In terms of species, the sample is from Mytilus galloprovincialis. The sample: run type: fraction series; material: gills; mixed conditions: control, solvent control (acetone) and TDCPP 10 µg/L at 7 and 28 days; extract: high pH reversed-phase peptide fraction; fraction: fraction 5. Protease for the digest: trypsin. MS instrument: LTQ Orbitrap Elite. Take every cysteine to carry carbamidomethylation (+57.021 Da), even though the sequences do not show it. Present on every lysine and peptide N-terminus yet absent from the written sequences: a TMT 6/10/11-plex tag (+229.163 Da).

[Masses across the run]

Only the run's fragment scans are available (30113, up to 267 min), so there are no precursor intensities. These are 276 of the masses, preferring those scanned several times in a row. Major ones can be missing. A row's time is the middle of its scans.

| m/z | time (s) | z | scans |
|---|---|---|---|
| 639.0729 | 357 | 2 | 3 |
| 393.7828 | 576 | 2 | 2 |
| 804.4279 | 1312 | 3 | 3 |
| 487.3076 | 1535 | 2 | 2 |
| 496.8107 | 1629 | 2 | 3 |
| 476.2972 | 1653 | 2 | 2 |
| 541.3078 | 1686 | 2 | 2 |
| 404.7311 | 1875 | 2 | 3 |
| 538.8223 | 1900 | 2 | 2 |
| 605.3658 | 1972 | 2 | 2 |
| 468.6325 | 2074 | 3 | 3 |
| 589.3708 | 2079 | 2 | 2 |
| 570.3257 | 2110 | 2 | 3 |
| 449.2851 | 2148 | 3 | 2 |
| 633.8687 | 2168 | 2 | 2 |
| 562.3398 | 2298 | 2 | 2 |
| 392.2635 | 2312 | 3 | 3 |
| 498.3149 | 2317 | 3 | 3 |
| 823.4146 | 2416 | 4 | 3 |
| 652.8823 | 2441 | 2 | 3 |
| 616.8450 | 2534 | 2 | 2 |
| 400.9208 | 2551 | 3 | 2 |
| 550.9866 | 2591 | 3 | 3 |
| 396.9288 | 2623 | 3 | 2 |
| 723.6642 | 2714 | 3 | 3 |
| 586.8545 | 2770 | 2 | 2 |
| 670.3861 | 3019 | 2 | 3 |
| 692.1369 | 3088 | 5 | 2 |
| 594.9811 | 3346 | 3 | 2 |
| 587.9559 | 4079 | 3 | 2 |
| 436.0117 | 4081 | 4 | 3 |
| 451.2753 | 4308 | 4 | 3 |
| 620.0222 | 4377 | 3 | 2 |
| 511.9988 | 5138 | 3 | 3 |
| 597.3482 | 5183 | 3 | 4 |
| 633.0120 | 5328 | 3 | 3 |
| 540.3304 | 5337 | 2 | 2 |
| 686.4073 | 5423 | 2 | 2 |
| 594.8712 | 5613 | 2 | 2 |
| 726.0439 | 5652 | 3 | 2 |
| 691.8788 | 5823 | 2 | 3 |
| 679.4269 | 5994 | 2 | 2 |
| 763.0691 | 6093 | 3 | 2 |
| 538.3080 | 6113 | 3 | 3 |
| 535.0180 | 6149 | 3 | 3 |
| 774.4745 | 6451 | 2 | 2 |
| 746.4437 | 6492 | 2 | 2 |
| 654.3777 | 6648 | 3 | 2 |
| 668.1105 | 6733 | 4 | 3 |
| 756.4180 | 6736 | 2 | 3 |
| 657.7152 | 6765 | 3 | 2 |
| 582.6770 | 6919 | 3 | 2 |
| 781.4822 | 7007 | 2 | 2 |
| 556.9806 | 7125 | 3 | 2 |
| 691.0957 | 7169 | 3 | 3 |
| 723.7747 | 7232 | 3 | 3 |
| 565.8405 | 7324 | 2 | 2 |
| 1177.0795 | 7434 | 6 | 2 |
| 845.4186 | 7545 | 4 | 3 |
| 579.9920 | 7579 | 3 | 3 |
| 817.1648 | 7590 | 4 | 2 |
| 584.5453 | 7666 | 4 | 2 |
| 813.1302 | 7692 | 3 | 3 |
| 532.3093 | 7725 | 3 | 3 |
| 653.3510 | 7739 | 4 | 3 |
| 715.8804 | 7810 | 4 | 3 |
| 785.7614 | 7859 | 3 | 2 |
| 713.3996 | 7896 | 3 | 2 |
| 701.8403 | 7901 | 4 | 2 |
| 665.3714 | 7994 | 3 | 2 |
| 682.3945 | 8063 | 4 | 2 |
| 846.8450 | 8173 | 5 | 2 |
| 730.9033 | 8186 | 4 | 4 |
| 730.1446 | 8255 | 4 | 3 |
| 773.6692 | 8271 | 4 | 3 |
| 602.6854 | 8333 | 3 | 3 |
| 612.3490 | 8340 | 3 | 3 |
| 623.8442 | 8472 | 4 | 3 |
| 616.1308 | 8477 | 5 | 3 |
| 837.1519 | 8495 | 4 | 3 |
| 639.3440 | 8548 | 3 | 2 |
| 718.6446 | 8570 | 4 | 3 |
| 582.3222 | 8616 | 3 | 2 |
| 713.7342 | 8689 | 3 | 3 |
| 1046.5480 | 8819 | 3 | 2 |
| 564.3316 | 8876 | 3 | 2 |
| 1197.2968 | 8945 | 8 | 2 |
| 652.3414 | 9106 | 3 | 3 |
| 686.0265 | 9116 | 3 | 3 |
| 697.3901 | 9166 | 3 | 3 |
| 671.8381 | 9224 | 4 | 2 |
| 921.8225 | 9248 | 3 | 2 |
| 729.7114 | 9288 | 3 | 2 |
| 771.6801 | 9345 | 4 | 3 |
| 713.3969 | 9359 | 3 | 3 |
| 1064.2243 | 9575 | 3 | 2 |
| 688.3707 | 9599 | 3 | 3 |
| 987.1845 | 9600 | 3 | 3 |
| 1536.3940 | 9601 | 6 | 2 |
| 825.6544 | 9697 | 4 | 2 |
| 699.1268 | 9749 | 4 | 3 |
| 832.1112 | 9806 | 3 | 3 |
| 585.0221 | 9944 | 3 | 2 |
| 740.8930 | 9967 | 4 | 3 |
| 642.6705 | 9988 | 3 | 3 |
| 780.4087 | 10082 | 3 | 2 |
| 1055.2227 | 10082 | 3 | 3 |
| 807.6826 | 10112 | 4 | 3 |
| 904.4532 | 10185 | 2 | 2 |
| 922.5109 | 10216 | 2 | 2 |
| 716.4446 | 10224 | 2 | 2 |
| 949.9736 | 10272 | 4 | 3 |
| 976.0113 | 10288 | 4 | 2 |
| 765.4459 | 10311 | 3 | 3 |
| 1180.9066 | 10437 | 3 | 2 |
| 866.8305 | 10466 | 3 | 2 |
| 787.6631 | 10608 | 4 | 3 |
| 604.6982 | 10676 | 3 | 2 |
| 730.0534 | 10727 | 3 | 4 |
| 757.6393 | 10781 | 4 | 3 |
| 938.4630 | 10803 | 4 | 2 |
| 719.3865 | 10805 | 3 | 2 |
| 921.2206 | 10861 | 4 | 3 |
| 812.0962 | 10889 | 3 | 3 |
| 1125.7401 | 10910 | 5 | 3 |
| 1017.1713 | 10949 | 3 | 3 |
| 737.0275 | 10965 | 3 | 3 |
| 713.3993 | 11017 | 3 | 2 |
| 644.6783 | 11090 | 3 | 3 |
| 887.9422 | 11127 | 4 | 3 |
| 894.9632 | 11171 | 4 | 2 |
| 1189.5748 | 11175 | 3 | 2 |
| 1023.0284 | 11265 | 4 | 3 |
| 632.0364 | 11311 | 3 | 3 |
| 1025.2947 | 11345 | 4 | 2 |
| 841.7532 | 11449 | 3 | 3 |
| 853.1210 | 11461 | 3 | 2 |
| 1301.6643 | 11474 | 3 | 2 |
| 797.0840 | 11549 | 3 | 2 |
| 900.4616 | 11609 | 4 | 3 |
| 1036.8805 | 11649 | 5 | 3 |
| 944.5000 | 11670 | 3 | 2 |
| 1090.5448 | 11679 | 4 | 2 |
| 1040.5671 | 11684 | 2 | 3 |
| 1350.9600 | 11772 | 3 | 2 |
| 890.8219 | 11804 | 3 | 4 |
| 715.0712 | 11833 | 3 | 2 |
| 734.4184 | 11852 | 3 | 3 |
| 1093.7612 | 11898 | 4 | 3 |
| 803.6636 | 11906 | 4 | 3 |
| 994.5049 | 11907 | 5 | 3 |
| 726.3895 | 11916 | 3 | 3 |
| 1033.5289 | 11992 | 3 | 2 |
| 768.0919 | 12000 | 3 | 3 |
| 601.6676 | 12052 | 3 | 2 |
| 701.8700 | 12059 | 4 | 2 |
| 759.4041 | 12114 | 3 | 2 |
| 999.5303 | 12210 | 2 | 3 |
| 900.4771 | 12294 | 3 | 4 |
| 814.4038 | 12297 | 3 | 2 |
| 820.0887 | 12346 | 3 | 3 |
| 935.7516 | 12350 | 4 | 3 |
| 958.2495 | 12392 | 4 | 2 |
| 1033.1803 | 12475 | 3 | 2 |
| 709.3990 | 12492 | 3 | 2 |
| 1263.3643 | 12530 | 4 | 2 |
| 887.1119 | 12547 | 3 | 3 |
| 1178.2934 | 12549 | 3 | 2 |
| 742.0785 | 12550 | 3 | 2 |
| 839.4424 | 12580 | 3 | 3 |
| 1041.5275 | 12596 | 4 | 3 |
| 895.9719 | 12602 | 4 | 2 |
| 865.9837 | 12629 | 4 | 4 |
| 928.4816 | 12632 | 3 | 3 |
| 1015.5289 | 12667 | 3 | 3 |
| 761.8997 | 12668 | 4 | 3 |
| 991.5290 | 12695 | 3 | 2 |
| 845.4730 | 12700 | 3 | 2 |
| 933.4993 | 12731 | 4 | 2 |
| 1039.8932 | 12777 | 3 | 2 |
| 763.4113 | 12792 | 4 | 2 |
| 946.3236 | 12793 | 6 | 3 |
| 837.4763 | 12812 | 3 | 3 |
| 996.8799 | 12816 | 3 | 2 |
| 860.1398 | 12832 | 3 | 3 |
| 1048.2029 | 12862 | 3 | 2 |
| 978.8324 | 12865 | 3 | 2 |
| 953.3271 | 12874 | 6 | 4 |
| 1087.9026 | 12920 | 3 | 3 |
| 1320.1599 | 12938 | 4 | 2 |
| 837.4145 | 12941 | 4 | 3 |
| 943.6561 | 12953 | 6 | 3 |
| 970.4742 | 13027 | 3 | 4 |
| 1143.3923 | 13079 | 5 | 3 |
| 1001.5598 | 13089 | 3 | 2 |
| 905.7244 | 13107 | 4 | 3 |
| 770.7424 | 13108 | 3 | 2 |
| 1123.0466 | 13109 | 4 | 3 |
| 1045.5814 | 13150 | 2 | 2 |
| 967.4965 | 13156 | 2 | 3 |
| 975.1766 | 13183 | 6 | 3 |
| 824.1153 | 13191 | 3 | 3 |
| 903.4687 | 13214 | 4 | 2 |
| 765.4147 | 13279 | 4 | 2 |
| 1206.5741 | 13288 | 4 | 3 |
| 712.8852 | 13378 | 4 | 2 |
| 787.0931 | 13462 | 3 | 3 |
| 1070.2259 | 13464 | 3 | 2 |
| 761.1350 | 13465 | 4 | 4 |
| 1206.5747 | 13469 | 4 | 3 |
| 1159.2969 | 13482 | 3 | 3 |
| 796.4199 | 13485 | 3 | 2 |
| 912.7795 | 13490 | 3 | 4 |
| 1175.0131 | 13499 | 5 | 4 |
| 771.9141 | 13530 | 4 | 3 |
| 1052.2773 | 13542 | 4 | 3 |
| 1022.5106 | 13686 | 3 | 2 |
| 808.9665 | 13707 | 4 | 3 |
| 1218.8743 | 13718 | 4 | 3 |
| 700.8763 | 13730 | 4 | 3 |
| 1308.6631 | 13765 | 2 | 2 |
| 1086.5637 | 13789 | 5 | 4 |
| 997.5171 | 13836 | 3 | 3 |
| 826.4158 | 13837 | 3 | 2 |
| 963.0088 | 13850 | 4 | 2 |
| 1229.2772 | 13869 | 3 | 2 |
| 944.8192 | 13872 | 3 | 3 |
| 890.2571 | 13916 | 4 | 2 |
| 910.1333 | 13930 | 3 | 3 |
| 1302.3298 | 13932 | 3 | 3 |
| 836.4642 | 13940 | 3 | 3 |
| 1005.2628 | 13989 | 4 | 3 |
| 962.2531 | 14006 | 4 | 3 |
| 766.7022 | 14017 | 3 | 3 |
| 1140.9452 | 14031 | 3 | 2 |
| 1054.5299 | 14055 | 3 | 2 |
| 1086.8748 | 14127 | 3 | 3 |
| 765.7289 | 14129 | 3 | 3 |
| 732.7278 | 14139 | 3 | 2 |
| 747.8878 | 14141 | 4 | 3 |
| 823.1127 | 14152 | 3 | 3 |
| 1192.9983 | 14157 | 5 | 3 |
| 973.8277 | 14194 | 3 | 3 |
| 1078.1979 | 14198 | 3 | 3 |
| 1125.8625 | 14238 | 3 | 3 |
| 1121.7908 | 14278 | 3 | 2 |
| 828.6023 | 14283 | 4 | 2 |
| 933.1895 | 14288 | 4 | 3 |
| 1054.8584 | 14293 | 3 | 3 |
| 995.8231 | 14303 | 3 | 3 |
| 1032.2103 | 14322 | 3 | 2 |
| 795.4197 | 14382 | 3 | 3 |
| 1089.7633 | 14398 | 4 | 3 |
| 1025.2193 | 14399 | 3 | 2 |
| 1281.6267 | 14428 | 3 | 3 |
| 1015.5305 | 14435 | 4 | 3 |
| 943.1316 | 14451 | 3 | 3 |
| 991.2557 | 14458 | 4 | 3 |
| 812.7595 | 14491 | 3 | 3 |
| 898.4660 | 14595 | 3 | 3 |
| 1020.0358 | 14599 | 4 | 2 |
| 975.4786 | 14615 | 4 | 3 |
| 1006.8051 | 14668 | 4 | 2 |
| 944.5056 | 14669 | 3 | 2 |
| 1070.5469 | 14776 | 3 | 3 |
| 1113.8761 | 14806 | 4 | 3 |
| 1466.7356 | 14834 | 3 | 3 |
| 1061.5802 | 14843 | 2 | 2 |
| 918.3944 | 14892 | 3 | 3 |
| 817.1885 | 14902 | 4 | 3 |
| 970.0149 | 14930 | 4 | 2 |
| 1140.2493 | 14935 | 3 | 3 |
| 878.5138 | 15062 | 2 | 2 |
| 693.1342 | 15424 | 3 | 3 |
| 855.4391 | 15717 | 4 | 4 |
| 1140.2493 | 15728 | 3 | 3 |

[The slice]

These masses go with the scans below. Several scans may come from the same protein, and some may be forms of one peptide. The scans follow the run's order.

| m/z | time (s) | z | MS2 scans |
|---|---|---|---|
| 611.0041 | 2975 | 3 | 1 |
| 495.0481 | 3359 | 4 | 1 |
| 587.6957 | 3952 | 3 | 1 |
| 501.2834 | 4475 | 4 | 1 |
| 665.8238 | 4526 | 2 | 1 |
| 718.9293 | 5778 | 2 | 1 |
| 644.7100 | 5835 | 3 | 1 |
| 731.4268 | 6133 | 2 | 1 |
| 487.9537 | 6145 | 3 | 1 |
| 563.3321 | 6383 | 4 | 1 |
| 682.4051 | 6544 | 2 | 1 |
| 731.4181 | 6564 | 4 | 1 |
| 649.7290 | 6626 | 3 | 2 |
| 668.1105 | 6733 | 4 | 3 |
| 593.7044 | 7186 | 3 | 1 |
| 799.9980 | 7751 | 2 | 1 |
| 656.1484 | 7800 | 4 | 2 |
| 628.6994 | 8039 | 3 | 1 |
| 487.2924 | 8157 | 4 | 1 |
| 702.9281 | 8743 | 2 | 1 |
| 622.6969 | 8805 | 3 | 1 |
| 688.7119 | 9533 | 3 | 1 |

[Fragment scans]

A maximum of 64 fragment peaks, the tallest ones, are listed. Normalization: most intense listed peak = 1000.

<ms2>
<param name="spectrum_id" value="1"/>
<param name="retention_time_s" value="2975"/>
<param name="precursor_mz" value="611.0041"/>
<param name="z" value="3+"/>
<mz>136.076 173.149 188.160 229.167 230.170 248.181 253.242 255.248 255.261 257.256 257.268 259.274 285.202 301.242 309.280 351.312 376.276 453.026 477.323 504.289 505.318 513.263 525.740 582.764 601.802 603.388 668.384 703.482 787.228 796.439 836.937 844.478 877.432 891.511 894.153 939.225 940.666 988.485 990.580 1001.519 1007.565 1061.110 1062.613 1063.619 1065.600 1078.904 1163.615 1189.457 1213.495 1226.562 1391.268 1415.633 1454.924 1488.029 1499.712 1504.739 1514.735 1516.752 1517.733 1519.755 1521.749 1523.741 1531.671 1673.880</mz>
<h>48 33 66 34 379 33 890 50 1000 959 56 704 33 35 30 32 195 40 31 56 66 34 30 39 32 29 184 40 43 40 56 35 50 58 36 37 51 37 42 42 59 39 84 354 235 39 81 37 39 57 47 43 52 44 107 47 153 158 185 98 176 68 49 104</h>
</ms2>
Sequence: KGSCGSQYEK (prob. 90%)
Matched peaks: 376.276 = y1 | 505.318 = y2 | 668.384 = y3 | 796.439 = y4 | 891.511 = b4 | 1163.615 = b7 | 1226.562 = y9-H2O | 703.482 = a3 | 136.076 = immonium Y | 230.170 = cleaved tag

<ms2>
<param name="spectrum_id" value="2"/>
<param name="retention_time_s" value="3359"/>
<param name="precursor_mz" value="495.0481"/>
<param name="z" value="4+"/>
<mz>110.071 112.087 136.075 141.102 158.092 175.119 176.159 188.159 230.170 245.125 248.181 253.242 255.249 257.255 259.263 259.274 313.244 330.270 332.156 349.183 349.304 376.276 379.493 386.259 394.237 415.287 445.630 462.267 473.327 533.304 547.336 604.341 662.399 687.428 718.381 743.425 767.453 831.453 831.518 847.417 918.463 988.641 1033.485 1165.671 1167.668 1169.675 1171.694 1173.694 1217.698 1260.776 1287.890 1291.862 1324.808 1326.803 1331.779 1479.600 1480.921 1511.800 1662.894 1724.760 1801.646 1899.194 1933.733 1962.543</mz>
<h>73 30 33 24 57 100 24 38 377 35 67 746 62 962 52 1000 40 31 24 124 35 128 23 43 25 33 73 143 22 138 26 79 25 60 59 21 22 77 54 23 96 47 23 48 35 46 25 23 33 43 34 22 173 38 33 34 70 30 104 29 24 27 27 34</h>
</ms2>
Sequence: KKDAENAALSSR (prob. 99%)
Matched peaks: 175.119 = y1 | 349.183 = y3 | 462.267 = y4 | 533.304 = y5 | 604.341 = y6 | 718.381 = y7 | 918.463 = y9 | 1033.485 = y10 | 158.092 = y1-NH3 | 245.125 = y2-NH3 | 332.156 = y3-NH3 | 112.087 = immonium R-NH3 | 230.170 = cleaved tag

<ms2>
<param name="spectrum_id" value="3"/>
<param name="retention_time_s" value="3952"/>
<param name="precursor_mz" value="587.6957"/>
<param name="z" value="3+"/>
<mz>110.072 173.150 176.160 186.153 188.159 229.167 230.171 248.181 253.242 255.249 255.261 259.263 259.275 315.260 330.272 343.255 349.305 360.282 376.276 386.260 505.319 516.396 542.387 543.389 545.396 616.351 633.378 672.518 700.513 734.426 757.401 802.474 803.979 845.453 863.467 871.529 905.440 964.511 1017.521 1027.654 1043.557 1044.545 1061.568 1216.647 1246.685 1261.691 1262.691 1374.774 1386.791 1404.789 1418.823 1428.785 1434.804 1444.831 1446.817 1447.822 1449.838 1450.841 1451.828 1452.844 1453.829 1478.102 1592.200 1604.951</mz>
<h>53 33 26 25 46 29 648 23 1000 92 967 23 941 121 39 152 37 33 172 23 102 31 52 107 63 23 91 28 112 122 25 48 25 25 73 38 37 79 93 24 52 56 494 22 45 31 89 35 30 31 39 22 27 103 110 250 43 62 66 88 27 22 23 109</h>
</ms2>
Sequence: LKPTETQEK (prob. 99%)
Matched peaks: 376.276 = y1 | 505.319 = y2 | 633.378 = y3 | 734.426 = y4 | 863.467 = y5 | 964.511 = y6 | 1061.568 = y7 | 1418.823 = y8 | 343.255 = b1 | 700.513 = b2 | 1027.654 = b5 | 616.351 = y3-NH3 | 845.453 = y5-H2O | 1043.557 = y7-H2O | 1044.545 = y7-NH3 | 315.260 = a1 | 672.518 = a2 | 230.171 = cleaved tag

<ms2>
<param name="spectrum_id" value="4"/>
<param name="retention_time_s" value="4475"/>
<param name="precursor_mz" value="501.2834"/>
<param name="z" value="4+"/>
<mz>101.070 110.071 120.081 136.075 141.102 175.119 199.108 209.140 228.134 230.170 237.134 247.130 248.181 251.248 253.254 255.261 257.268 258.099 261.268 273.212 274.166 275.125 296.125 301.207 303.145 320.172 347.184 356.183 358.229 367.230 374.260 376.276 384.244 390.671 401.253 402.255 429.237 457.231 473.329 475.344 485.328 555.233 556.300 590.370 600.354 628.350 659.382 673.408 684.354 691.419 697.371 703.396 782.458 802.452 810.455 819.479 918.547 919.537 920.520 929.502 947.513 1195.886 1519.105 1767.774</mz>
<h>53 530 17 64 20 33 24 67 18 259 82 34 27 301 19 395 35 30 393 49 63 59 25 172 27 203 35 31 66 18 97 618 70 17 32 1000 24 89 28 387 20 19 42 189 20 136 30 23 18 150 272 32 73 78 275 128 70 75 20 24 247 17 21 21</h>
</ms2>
Sequence: ATPES[-18.0106]LHHVQTDVK (prob. 90%)
Matched peaks: 376.276 = y1 | 475.344 = y2 | 590.370 = y3 | 691.419 = y4 | 819.479 = y5 | 918.547 = y6 | 301.207 = b1 | 402.255 = b2 | 628.350 = b4 | 697.371 = b5 | 810.455 = b6 | 947.513 = b7 | 673.408 = y4-H2O | 802.452 = y5-NH3 | 384.244 = b2-H2O | 929.502 = b7-H2O | 273.212 = a1 | 374.260 = a2 | 600.354 = a4 | 782.458 = a6 | 199.108 = int TP | 209.140 = int HV-CO | 228.134 = int VQ | 237.134 = int HV | 247.130 = int HH-CO | 275.125 = int HH | 296.125 = int PES[-18.0106] | 320.172 = int S[-18.0106]LH | 457.231 = int S[-18.0106]LHH | 101.070 = immonium Q | 110.071 = immonium H | 230.170 = cleaved tag

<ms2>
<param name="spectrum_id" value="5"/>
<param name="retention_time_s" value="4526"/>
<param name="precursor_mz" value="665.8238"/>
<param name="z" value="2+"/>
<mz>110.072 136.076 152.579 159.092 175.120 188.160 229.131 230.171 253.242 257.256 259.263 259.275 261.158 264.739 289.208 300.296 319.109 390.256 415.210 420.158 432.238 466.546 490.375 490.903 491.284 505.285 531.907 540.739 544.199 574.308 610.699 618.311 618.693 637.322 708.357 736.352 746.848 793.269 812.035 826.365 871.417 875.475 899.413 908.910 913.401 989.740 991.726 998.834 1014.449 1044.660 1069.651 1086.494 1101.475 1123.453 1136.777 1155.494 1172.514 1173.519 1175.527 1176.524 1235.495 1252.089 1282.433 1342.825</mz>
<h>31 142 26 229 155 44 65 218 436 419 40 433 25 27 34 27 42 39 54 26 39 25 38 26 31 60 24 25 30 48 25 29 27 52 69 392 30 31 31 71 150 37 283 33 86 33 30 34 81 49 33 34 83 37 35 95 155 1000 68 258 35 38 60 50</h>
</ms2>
Sequence: STSCAYWAR (prob. 99%)
Matched peaks: 175.120 = y1 | 432.238 = y3 | 826.365 = y6 | 913.401 = y7 | 1014.449 = y8 | 505.285 = b3 | 736.352 = b5 | 899.413 = b6 | 229.131 = y2-NH3 | 415.210 = y3-NH3 | 289.208 = a1 | 390.256 = a2 | 708.357 = a5 | 871.417 = a6 | 319.109 = int SCA | 420.158 = int TSCA | 136.076 = immonium Y | 159.092 = immonium W | 230.171 = cleaved tag

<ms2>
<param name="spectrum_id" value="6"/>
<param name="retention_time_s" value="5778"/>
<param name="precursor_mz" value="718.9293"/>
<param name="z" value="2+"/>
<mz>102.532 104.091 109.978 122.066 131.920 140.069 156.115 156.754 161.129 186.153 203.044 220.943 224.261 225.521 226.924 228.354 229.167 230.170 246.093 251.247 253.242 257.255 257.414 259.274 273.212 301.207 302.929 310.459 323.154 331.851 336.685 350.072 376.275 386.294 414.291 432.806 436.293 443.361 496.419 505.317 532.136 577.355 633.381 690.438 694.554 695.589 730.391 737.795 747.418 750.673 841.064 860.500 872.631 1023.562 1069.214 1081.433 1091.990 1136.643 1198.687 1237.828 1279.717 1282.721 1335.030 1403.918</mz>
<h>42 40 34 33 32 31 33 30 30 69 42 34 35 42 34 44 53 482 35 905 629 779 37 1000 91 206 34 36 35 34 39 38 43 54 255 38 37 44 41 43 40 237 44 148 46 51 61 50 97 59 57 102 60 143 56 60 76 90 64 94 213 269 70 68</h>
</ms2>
Sequence: AIYINQEK (prob. 99%)
Matched peaks: 376.275 = y1 | 505.317 = y2 | 633.381 = y3 | 747.418 = y4 | 860.500 = y5 | 1023.562 = y6 | 1136.643 = y7 | 301.207 = b1 | 414.291 = b2 | 577.355 = b3 | 690.438 = b4 | 730.391 = y4-NH3 | 273.212 = a1 | 386.294 = a2 | 230.170 = cleaved tag

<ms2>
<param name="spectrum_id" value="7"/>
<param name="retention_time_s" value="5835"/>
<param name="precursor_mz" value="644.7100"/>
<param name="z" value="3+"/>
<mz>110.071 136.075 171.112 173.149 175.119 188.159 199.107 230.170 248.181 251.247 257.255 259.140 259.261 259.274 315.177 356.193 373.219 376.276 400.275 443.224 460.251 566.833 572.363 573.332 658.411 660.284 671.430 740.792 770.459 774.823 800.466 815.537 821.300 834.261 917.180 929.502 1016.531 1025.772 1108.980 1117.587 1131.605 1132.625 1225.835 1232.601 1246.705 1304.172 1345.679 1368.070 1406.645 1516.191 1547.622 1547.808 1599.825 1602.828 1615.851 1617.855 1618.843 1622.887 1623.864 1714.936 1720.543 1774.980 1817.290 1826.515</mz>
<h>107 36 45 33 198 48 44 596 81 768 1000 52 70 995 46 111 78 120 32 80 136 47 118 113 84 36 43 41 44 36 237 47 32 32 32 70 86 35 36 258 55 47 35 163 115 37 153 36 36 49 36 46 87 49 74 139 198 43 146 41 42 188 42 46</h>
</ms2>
Sequence: KIDTSENLISPTR (prob. 99%)
Matched peaks: 175.119 = y1 | 373.219 = y3 | 460.251 = y4 | 573.332 = y5 | 800.466 = y7 | 929.502 = y8 | 1016.531 = y9 | 1117.587 = y10 | 1232.601 = y11 | 1345.679 = y12 | 815.537 = b3 | 566.833 = b6^2 | 1246.705 = b7 | 259.140 = y2-NH3 | 356.193 = y3-NH3 | 443.224 = y4-NH3 | 230.170 = cleaved tag

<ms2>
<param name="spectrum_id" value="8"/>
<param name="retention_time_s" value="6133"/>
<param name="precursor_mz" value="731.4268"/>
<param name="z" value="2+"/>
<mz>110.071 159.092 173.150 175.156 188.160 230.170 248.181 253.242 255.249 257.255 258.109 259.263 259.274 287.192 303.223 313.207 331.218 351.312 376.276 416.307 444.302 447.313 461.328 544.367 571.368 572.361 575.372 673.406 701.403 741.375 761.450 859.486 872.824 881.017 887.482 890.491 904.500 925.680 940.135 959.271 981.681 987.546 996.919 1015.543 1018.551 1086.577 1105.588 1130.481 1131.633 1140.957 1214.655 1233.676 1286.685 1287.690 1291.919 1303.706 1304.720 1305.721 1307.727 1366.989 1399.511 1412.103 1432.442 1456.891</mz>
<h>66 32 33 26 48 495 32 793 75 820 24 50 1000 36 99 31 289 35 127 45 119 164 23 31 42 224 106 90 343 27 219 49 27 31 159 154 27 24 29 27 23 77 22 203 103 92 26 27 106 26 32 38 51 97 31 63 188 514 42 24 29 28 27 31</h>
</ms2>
Sequence: TIQEWQAK (prob. 99%)
Matched peaks: 376.276 = y1 | 447.313 = y2 | 575.372 = y3 | 761.450 = y4 | 890.491 = y5 | 1018.551 = y6 | 1131.633 = y7 | 331.218 = b1 | 444.302 = b2 | 572.361 = b3 | 701.403 = b4 | 887.482 = b5 | 1015.543 = b6 | 1086.577 = b7 | 303.223 = a1 | 416.307 = a2 | 544.367 = a3 | 673.406 = a4 | 859.486 = a5 | 987.546 = a6 | 159.092 = immonium W | 230.170 = cleaved tag

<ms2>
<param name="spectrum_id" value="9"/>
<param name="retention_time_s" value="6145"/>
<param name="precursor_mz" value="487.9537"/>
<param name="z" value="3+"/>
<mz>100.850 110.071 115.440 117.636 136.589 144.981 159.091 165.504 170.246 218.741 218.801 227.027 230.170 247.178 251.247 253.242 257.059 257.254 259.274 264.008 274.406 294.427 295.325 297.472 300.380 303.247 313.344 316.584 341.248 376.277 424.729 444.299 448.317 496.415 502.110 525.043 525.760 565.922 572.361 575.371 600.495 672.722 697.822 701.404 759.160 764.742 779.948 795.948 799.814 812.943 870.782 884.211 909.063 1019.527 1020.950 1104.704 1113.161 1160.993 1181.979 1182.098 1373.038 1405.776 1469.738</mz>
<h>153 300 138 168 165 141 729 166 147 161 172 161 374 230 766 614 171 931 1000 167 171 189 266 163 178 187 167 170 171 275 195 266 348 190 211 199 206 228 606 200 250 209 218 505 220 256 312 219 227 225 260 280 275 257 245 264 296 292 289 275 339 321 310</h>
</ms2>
The same neutral mass as scan 8, at another charge and at about the same time. Shared peaks include that scan's b2, b3, b4, y1 and y3.
Sequence: TIQEWQAK (prob. 90%)
Matched peaks: 376.277 = y1 | 575.371 = y3 | 444.299 = b2 | 572.361 = b3 | 701.404 = b4 | 159.091 = immonium W | 230.170 = cleaved tag

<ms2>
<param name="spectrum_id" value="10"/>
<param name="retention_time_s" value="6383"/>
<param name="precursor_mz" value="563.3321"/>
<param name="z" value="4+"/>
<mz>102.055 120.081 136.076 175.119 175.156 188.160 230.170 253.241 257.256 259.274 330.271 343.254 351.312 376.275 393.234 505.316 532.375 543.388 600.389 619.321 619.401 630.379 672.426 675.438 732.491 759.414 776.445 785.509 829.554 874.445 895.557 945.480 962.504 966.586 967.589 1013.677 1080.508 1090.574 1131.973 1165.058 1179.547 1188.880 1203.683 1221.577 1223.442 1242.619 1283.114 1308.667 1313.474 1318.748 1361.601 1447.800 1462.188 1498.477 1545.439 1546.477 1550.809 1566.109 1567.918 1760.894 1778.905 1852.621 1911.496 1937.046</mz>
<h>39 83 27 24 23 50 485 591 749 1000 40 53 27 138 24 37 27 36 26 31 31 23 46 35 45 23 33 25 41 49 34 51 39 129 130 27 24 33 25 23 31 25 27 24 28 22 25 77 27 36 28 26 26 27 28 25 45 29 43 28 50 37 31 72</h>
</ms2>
Sequence: LKEIAFQADEDRK (prob. 90%)
Matched peaks: 376.275 = y1 | 532.375 = y2 | 776.445 = y4 | 962.504 = y6 | 1090.574 = y7 | 619.321 = y8^2 | 1308.667 = y9 | 1550.809 = y11 | 343.254 = b1 | 829.554 = b3 | 1013.677 = b5 | 630.379 = y3-NH3 | 759.414 = y4-NH3 | 874.445 = y5-NH3 | 945.480 = y6-NH3 | 102.055 = immonium E | 120.081 = immonium F | 230.170 = cleaved tag

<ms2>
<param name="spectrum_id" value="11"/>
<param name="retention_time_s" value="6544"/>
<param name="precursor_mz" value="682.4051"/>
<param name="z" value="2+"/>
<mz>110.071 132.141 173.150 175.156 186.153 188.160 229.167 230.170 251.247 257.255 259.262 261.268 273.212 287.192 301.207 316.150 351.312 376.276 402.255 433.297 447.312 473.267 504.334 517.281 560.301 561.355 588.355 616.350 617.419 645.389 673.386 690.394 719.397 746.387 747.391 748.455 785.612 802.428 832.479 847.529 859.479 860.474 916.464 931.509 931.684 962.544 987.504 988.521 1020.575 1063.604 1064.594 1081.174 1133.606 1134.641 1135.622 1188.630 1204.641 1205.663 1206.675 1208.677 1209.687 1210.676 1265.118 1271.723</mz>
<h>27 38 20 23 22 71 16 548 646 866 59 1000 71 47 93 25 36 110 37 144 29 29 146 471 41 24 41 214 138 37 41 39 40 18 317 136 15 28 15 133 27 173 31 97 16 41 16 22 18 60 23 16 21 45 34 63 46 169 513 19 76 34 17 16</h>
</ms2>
Sequence: ATDVMLAGK (prob. 99%)
Matched peaks: 376.276 = y1 | 433.297 = y2 | 504.334 = y3 | 617.419 = y4 | 748.455 = y5 | 847.529 = y6 | 1063.604 = y8 | 301.207 = b1 | 402.255 = b2 | 517.281 = b3 | 616.350 = b4 | 747.391 = b5 | 860.474 = b6 | 931.509 = b7 | 473.267 = y7-NH3^2 | 273.212 = a1 | 588.355 = a4 | 719.397 = a5 | 832.479 = a6 | 316.150 = int TDV | 230.170 = cleaved tag

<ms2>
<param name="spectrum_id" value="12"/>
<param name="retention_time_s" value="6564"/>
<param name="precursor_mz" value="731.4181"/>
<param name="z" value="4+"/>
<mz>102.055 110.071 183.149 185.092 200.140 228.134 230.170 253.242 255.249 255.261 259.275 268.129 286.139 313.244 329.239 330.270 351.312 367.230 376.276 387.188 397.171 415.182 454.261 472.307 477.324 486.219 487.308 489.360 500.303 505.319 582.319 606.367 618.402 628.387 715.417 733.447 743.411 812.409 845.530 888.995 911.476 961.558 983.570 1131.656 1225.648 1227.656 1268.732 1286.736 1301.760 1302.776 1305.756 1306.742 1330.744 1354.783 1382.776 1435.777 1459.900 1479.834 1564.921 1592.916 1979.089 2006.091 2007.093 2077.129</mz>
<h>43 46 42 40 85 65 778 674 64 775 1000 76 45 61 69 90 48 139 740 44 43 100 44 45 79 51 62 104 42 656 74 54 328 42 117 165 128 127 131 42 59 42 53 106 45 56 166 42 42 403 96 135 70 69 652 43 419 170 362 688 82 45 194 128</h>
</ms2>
Sequence: HSQTEVKNPLPSTEAINLEK (prob. 99%)
Matched peaks: 376.276 = y1 | 505.319 = y2 | 618.402 = y3 | 845.530 = y5 | 1330.744 = y10 | 367.230 = b1 | 454.261 = b2 | 582.319 = b3 | 812.409 = b5 | 911.476 = b6 | 1268.732 = b7 | 1382.776 = b8 | 1479.834 = b9 | 1592.916 = b10 | 2007.093 = b14 | 487.308 = y2-H2O | 715.417 = y4-NH3 | 1354.783 = a8 | 1564.921 = a10 | 1979.089 = a14 | 268.129 = int PST-H2O | 286.139 = int PST | 415.182 = int PSTE | 486.219 = int PSTEA | 102.055 = immonium E | 110.071 = immonium H | 230.170 = cleaved tag

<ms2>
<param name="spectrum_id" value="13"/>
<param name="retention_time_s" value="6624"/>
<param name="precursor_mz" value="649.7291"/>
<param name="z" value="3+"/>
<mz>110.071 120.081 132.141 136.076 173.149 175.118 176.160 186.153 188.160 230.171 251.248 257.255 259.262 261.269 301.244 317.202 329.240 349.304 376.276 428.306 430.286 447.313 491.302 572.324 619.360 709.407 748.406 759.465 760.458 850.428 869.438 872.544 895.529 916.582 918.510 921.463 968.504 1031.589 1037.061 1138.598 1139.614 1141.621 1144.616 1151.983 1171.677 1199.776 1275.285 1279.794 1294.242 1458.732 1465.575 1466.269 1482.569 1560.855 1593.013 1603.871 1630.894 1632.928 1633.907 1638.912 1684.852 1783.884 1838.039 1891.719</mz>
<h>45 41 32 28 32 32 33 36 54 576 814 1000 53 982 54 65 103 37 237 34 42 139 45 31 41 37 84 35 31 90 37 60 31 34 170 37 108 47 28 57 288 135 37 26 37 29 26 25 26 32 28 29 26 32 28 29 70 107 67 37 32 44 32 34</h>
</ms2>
Sequence: SLKEIGLEQDK (prob. 90%)
Matched peaks: 376.276 = y1 | 491.302 = y2 | 619.360 = y3 | 748.406 = y4 | 918.510 = y6 | 1031.589 = y7 | 317.202 = b1 | 430.286 = b2 | 916.582 = b4 | 1199.776 = b7 | 230.171 = cleaved tag

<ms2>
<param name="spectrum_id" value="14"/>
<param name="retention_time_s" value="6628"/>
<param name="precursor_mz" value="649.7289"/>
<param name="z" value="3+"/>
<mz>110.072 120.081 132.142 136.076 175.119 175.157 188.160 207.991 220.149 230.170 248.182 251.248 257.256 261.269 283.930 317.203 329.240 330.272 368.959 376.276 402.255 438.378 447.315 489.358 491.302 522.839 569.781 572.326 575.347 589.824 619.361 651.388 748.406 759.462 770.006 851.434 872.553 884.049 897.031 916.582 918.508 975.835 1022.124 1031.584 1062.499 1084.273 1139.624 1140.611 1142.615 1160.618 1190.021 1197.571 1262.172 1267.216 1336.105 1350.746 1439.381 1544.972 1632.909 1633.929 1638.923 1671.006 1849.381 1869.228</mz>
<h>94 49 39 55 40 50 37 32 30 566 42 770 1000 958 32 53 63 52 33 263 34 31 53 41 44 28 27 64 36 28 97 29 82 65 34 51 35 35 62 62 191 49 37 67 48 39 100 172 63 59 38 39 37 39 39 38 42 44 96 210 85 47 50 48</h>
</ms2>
Same precursor as scan 13 and at about the same time. The peaks in common include that scan's b1, b4, y1, y2, y3, y4, y6 and y7.
Sequence: SLKEIGLEQDK (prob. 99%)
Matched peaks: 376.276 = y1 | 491.302 = y2 | 619.361 = y3 | 748.406 = y4 | 918.508 = y6 | 1031.584 = y7 | 1160.618 = y8 | 759.462 = y9^2 | 317.203 = b1 | 916.582 = b4 | 1142.615 = y8-H2O | 230.170 = cleaved tag

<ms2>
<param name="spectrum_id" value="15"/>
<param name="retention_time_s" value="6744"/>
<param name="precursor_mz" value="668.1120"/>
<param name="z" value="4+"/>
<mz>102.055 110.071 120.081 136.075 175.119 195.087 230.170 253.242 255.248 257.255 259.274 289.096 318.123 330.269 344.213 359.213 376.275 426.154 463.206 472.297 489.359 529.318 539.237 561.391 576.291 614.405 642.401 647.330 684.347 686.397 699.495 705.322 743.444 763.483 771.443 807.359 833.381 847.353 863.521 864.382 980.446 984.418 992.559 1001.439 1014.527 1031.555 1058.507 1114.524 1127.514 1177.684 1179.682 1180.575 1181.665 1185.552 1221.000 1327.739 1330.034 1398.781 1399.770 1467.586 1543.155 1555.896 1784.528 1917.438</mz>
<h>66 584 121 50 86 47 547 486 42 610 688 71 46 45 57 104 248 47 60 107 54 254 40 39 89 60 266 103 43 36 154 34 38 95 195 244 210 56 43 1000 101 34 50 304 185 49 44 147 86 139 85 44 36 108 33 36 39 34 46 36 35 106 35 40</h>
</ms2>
Sequence: EIGLEQDKIALHGCAIQCR (prob. 99%)
Matched peaks: 175.119 = y1 | 463.206 = y3 | 576.291 = y4 | 647.330 = y5 | 807.359 = y6 | 864.382 = y7 | 1001.439 = y8 | 1114.524 = y9 | 1185.552 = y10 | 359.213 = b1 | 472.297 = b2 | 529.318 = b3 | 642.401 = b4 | 771.443 = b5 | 1014.527 = b7 | 686.397 = b8^2 | 1555.896 = b10 | 318.123 = y2-NH3 | 847.353 = y7-NH3 | 984.418 = y8-NH3 | 614.405 = a4 | 195.087 = int HG | 289.096 = int QC | 426.154 = int HGCA | 102.055 = immonium E | 110.071 = immonium H | 230.170 = cleaved tag

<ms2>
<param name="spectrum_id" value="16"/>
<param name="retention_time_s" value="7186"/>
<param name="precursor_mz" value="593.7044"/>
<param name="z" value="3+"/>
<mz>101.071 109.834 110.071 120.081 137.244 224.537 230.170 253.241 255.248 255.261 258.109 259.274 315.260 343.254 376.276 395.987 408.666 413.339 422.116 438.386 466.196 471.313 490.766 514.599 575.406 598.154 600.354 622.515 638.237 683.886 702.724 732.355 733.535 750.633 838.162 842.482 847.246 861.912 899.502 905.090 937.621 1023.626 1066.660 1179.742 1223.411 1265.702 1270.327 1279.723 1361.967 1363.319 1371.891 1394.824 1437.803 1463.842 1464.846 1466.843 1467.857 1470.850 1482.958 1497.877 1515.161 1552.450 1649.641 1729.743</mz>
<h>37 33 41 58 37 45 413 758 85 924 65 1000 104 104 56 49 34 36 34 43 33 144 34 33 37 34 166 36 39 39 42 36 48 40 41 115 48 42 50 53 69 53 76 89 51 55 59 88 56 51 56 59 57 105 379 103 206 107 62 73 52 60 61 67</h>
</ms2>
Sequence: IQEIEGFKK (prob. 99%)
Matched peaks: 376.276 = y1 | 733.535 = y2 | 937.621 = y4 | 1066.660 = y5 | 1179.742 = y6 | 343.254 = b1 | 471.313 = b2 | 600.354 = b3 | 842.482 = b5 | 899.502 = b6 | 315.260 = a1 | 101.071 = immonium Q | 120.081 = immonium F | 230.170 = cleaved tag

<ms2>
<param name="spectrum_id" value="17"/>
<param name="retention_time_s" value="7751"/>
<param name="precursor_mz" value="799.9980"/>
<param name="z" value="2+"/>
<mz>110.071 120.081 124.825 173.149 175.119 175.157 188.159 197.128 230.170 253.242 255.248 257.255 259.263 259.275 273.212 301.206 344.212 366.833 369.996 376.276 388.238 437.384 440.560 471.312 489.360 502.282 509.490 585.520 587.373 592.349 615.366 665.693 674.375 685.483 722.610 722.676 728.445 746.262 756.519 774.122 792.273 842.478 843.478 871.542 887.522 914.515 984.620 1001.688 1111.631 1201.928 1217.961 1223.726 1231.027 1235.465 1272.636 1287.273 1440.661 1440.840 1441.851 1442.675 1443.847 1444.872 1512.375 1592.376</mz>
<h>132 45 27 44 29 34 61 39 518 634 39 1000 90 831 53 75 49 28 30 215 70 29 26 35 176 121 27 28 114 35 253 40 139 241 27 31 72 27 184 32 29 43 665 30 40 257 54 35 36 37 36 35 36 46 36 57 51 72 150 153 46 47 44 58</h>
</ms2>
Sequence: ASGGIIDAPVIK (prob. 99%)
Matched peaks: 376.276 = y1 | 489.360 = y2 | 685.483 = y4 | 756.519 = y5 | 871.542 = y6 | 984.620 = y7 | 301.206 = b1 | 388.238 = b2 | 502.282 = b4 | 615.366 = b5 | 728.445 = b6 | 843.478 = b7 | 914.515 = b8 | 1223.726 = b11 | 273.212 = a1 | 587.373 = a5 | 230.170 = cleaved tag

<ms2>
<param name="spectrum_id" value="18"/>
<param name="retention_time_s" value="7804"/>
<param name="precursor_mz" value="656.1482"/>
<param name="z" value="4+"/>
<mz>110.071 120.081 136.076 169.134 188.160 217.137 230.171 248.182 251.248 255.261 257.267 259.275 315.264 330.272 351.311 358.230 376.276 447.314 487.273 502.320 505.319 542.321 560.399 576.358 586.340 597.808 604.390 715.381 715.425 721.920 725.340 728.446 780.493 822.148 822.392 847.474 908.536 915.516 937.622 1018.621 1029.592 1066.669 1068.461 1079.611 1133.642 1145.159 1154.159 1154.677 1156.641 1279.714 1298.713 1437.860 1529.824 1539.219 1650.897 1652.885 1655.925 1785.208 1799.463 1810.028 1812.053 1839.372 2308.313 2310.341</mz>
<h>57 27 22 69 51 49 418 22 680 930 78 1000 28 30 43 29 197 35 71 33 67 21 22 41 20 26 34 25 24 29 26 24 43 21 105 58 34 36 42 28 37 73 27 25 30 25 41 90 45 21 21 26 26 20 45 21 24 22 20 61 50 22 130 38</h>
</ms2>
Compared with scan 16, this peptide measures about 842.47 Da heavier. Recurring here: that scan's y1, y4 and y5.
Sequence: QEVEKIQEIEGFKK (prob. 90%)
Matched peaks: 376.276 = y1 | 937.622 = y4 | 1066.669 = y5 | 1018.621 = y11^2 | 358.230 = b1 | 487.273 = b2 | 586.340 = b3 | 715.381 = b4 | 721.920 = b8^2 | 120.081 = immonium F | 230.171 = cleaved tag

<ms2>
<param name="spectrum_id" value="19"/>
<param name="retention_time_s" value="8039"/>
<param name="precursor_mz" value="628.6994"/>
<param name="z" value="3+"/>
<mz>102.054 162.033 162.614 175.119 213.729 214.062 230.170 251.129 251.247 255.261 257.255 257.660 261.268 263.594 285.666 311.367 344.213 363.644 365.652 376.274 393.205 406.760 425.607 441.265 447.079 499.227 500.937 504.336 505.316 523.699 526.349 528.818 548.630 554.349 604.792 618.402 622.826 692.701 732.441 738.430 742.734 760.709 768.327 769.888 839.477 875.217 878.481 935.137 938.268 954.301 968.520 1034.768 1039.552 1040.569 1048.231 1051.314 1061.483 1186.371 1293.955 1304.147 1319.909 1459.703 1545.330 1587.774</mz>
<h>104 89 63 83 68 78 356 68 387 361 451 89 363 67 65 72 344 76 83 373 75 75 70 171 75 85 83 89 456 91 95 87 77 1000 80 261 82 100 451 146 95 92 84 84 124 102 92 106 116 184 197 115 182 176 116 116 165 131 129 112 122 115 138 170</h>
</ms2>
Compared with scan 12, this peptide measures about 1038.57 Da lighter. Recurring here: that scan's y1, y2 and y3. Moved by the same mass: that scan's b8 to 344.213 (b1 here), b9 to 441.265 (b2 here), b10 to 554.349 (b3 here), b14 to 968.520 (b7 here).
Sequence: NPLPSTEAINLEK (prob. 99%)
Matched peaks: 376.274 = y1 | 505.316 = y2 | 618.402 = y3 | 732.441 = y4 | 344.213 = b1 | 441.265 = b2 | 554.349 = b3 | 738.430 = b5 | 839.477 = b6 | 968.520 = b7 | 1039.552 = b8 | 526.349 = a3 | 102.054 = immonium E | 230.170 = cleaved tag

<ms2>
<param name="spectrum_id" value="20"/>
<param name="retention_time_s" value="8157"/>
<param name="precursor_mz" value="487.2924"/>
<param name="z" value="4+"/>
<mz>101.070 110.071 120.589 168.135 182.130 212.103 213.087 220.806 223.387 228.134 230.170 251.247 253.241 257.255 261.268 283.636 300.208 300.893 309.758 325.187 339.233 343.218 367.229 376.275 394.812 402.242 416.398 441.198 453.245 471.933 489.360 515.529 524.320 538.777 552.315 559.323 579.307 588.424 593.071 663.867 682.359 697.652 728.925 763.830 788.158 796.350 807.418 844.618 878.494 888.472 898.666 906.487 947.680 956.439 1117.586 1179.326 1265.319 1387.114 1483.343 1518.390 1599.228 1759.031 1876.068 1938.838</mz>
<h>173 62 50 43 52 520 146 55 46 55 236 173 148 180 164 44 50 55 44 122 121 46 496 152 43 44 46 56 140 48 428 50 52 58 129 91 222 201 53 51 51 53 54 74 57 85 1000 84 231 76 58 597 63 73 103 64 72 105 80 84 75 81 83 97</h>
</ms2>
Sequence: HPDIDVPNLQVIK (prob. 99%)
Matched peaks: 376.275 = y1 | 489.360 = y2 | 588.424 = y3 | 367.229 = b1 | 579.307 = b3 | 807.418 = b5 | 906.487 = b6 | 1117.586 = b8 | 888.472 = b6-H2O | 339.233 = a1 | 878.494 = a6 | 212.103 = int PN | 213.087 = int PD | 228.134 = int NL | 325.187 = int PNL | 441.198 = int PDID | 453.245 = int PNLQ | 552.315 = int PNLQV | 101.070 = immonium Q | 110.071 = immonium H | 230.170 = cleaved tag

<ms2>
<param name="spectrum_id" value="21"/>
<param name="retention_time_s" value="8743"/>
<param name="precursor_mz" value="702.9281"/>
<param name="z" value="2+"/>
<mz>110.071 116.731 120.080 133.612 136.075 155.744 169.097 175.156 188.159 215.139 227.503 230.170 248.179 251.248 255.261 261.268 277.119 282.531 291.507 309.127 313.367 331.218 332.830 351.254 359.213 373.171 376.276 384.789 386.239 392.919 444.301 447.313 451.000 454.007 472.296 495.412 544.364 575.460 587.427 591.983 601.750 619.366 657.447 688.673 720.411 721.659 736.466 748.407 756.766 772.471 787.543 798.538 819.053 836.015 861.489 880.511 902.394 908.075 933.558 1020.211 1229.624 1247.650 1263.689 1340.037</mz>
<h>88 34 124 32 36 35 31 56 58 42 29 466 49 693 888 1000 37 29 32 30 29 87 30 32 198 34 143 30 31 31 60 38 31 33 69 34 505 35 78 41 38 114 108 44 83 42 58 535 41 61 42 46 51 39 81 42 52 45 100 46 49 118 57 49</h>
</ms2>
Sequence: EIFEIPAK (prob. 99%)
Matched peaks: 376.276 = y1 | 447.313 = y2 | 544.364 = y3 | 657.447 = y4 | 933.558 = y6 | 359.213 = b1 | 472.296 = b2 | 619.366 = b3 | 748.407 = b4 | 861.489 = b5 | 331.218 = a1 | 444.301 = a2 | 720.411 = a4 | 120.080 = immonium F | 230.170 = cleaved tag

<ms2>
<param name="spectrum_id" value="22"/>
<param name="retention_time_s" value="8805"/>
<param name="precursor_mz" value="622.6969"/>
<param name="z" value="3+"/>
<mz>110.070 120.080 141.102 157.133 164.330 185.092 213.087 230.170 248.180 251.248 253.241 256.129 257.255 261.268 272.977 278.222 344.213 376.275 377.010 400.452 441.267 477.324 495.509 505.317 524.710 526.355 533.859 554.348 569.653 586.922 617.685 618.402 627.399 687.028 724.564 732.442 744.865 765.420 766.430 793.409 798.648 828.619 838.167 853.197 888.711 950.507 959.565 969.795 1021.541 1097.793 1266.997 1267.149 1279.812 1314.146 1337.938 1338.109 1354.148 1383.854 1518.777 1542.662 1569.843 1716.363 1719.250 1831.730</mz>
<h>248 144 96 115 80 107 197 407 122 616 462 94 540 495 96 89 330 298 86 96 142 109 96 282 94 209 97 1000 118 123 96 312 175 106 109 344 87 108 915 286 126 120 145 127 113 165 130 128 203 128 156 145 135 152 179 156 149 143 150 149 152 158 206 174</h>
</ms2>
Sequence: NPLPDPSAINLEK (prob. 99%)
Matched peaks: 376.275 = y1 | 505.317 = y2 | 618.402 = y3 | 732.442 = y4 | 344.213 = b1 | 441.267 = b2 | 554.348 = b3 | 766.430 = b5 | 950.507 = b7 | 1021.541 = b8 | 526.355 = a3 | 256.129 = int PSA | 230.170 = cleaved tag

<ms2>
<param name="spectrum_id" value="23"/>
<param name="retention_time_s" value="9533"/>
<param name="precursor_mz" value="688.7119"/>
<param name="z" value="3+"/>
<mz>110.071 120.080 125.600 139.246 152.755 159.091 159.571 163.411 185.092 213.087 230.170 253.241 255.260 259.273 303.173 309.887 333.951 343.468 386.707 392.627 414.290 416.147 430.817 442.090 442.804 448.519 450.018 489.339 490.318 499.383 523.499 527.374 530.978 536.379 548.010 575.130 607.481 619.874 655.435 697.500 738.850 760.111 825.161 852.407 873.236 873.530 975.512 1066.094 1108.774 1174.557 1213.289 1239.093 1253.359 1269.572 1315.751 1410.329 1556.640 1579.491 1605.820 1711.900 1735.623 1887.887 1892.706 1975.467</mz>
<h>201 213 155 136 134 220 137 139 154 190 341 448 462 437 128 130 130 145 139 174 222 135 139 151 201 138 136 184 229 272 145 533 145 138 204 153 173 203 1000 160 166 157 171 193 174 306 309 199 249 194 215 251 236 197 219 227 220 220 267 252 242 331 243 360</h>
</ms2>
Sequence: ALIQFAESPDCLNK (prob. 90%)
Matched peaks: 490.318 = y2 | 975.512 = y6 | 414.290 = b2 | 527.374 = b3 | 655.435 = b4 | 873.530 = b6 | 1174.557 = y8-NH3 | 499.383 = a3 | 120.080 = immonium F | 230.170 = cleaved tag

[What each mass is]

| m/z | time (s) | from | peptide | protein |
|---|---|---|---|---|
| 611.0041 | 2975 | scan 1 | KGSCGSQYEK | DUF1330 domain-containing protein (A0A8B6EC95) |
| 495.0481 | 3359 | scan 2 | KKDAENAALSSR | MHC |
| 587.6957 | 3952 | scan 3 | LKPTETQEK | Thymosin beta (A0A8B6DFA7) |
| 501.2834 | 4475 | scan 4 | ATPES[-18.0106]LHHVQTDVK | Thymosin beta (A0A8B6DFA7) |
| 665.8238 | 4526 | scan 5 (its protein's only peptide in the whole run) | STSCAYWAR | Cre-tyr-3 protein (A0A3R5Q2X6) (rests on one peptide) |
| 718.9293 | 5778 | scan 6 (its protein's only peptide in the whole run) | AIYINQEK | HD domain-containing protein (A0A8B6E047) (rests on one peptide) |
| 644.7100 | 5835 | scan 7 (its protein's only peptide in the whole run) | KIDTSENLISPTR | FYVE, RhoGEF and PH domain containing 1 (A0A8B6EZ97) (rests on one peptide) |
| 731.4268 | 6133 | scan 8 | TIQEWQAK | MHC |
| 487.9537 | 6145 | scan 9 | TIQEWQAK | MHC |
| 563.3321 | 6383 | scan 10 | LKEIAFQADEDRK | MHC |
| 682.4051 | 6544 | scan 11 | ATDVMLAGK | Adenosylhomocysteinase (A0A8B6DSL8) |
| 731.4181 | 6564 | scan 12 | HSQTEVKNPLPSTEAINLEK | Thymosin beta (A0A8B6DFA7) |
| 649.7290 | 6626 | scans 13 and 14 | SLKEIGLEQDK | Pyruvate carboxylase (A0A8B6G4A3) |
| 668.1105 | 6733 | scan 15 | EIGLEQDKIALHGCAIQCR | Pyruvate carboxylase (A0A8B6G4A3) |
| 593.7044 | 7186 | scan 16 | IQEIEGFKK | Thymosin beta (A0A8B6DFA7) |
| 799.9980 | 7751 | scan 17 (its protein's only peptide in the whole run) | ASGGIIDAPVIK | Eukaryotic translation initiation factor 5 (A0A8B6DGB3) (rests on one peptide) |
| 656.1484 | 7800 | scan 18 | QEVEKIQEIEGFKK | Thymosin beta (A0A8B6DFA7) |
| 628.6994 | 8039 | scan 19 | NPLPSTEAINLEK | Thymosin beta (A0A8B6DFA7) |
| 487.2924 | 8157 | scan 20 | HPDIDVPNLQVIK | Small subunit ribosomal protein S10e (A0A8B6F519) |
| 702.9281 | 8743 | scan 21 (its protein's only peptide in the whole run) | EIFEIPAK | Tripartite motif-containing protein 56 (A0A8B6HJ80) (rests on one peptide) |
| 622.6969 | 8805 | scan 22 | NPLPDPSAINLEK | a variant or close relative of Thymosin beta (A0A8B6DFA7) |
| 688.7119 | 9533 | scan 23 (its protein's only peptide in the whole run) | ALIQFAESPDCLNK | Homogentisate 1,2-dioxygenase (A0A8B6FBU3) (rests on one peptide) |

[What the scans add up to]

- Scans 2, 8, 9 and 10: 3 peptides of Myosin heavy chain (MHC, Q9U0S7). These scans cover residues 846-857, 1216-1223 and 1611-1623 of its 1705 residues.
- Scans 3, 4, 12, 16, 18, 19 and 22: 7 peptides of Thymosin beta (MGAL_10B004180, A0A8B6DFA7) or of its close relatives.
- Scans 13, 14 and 15: 2 peptides of Pyruvate carboxylase (MGAL_10B012216, A0A8B6G4A3). These scans cover residues 371-392 of its 435 residues.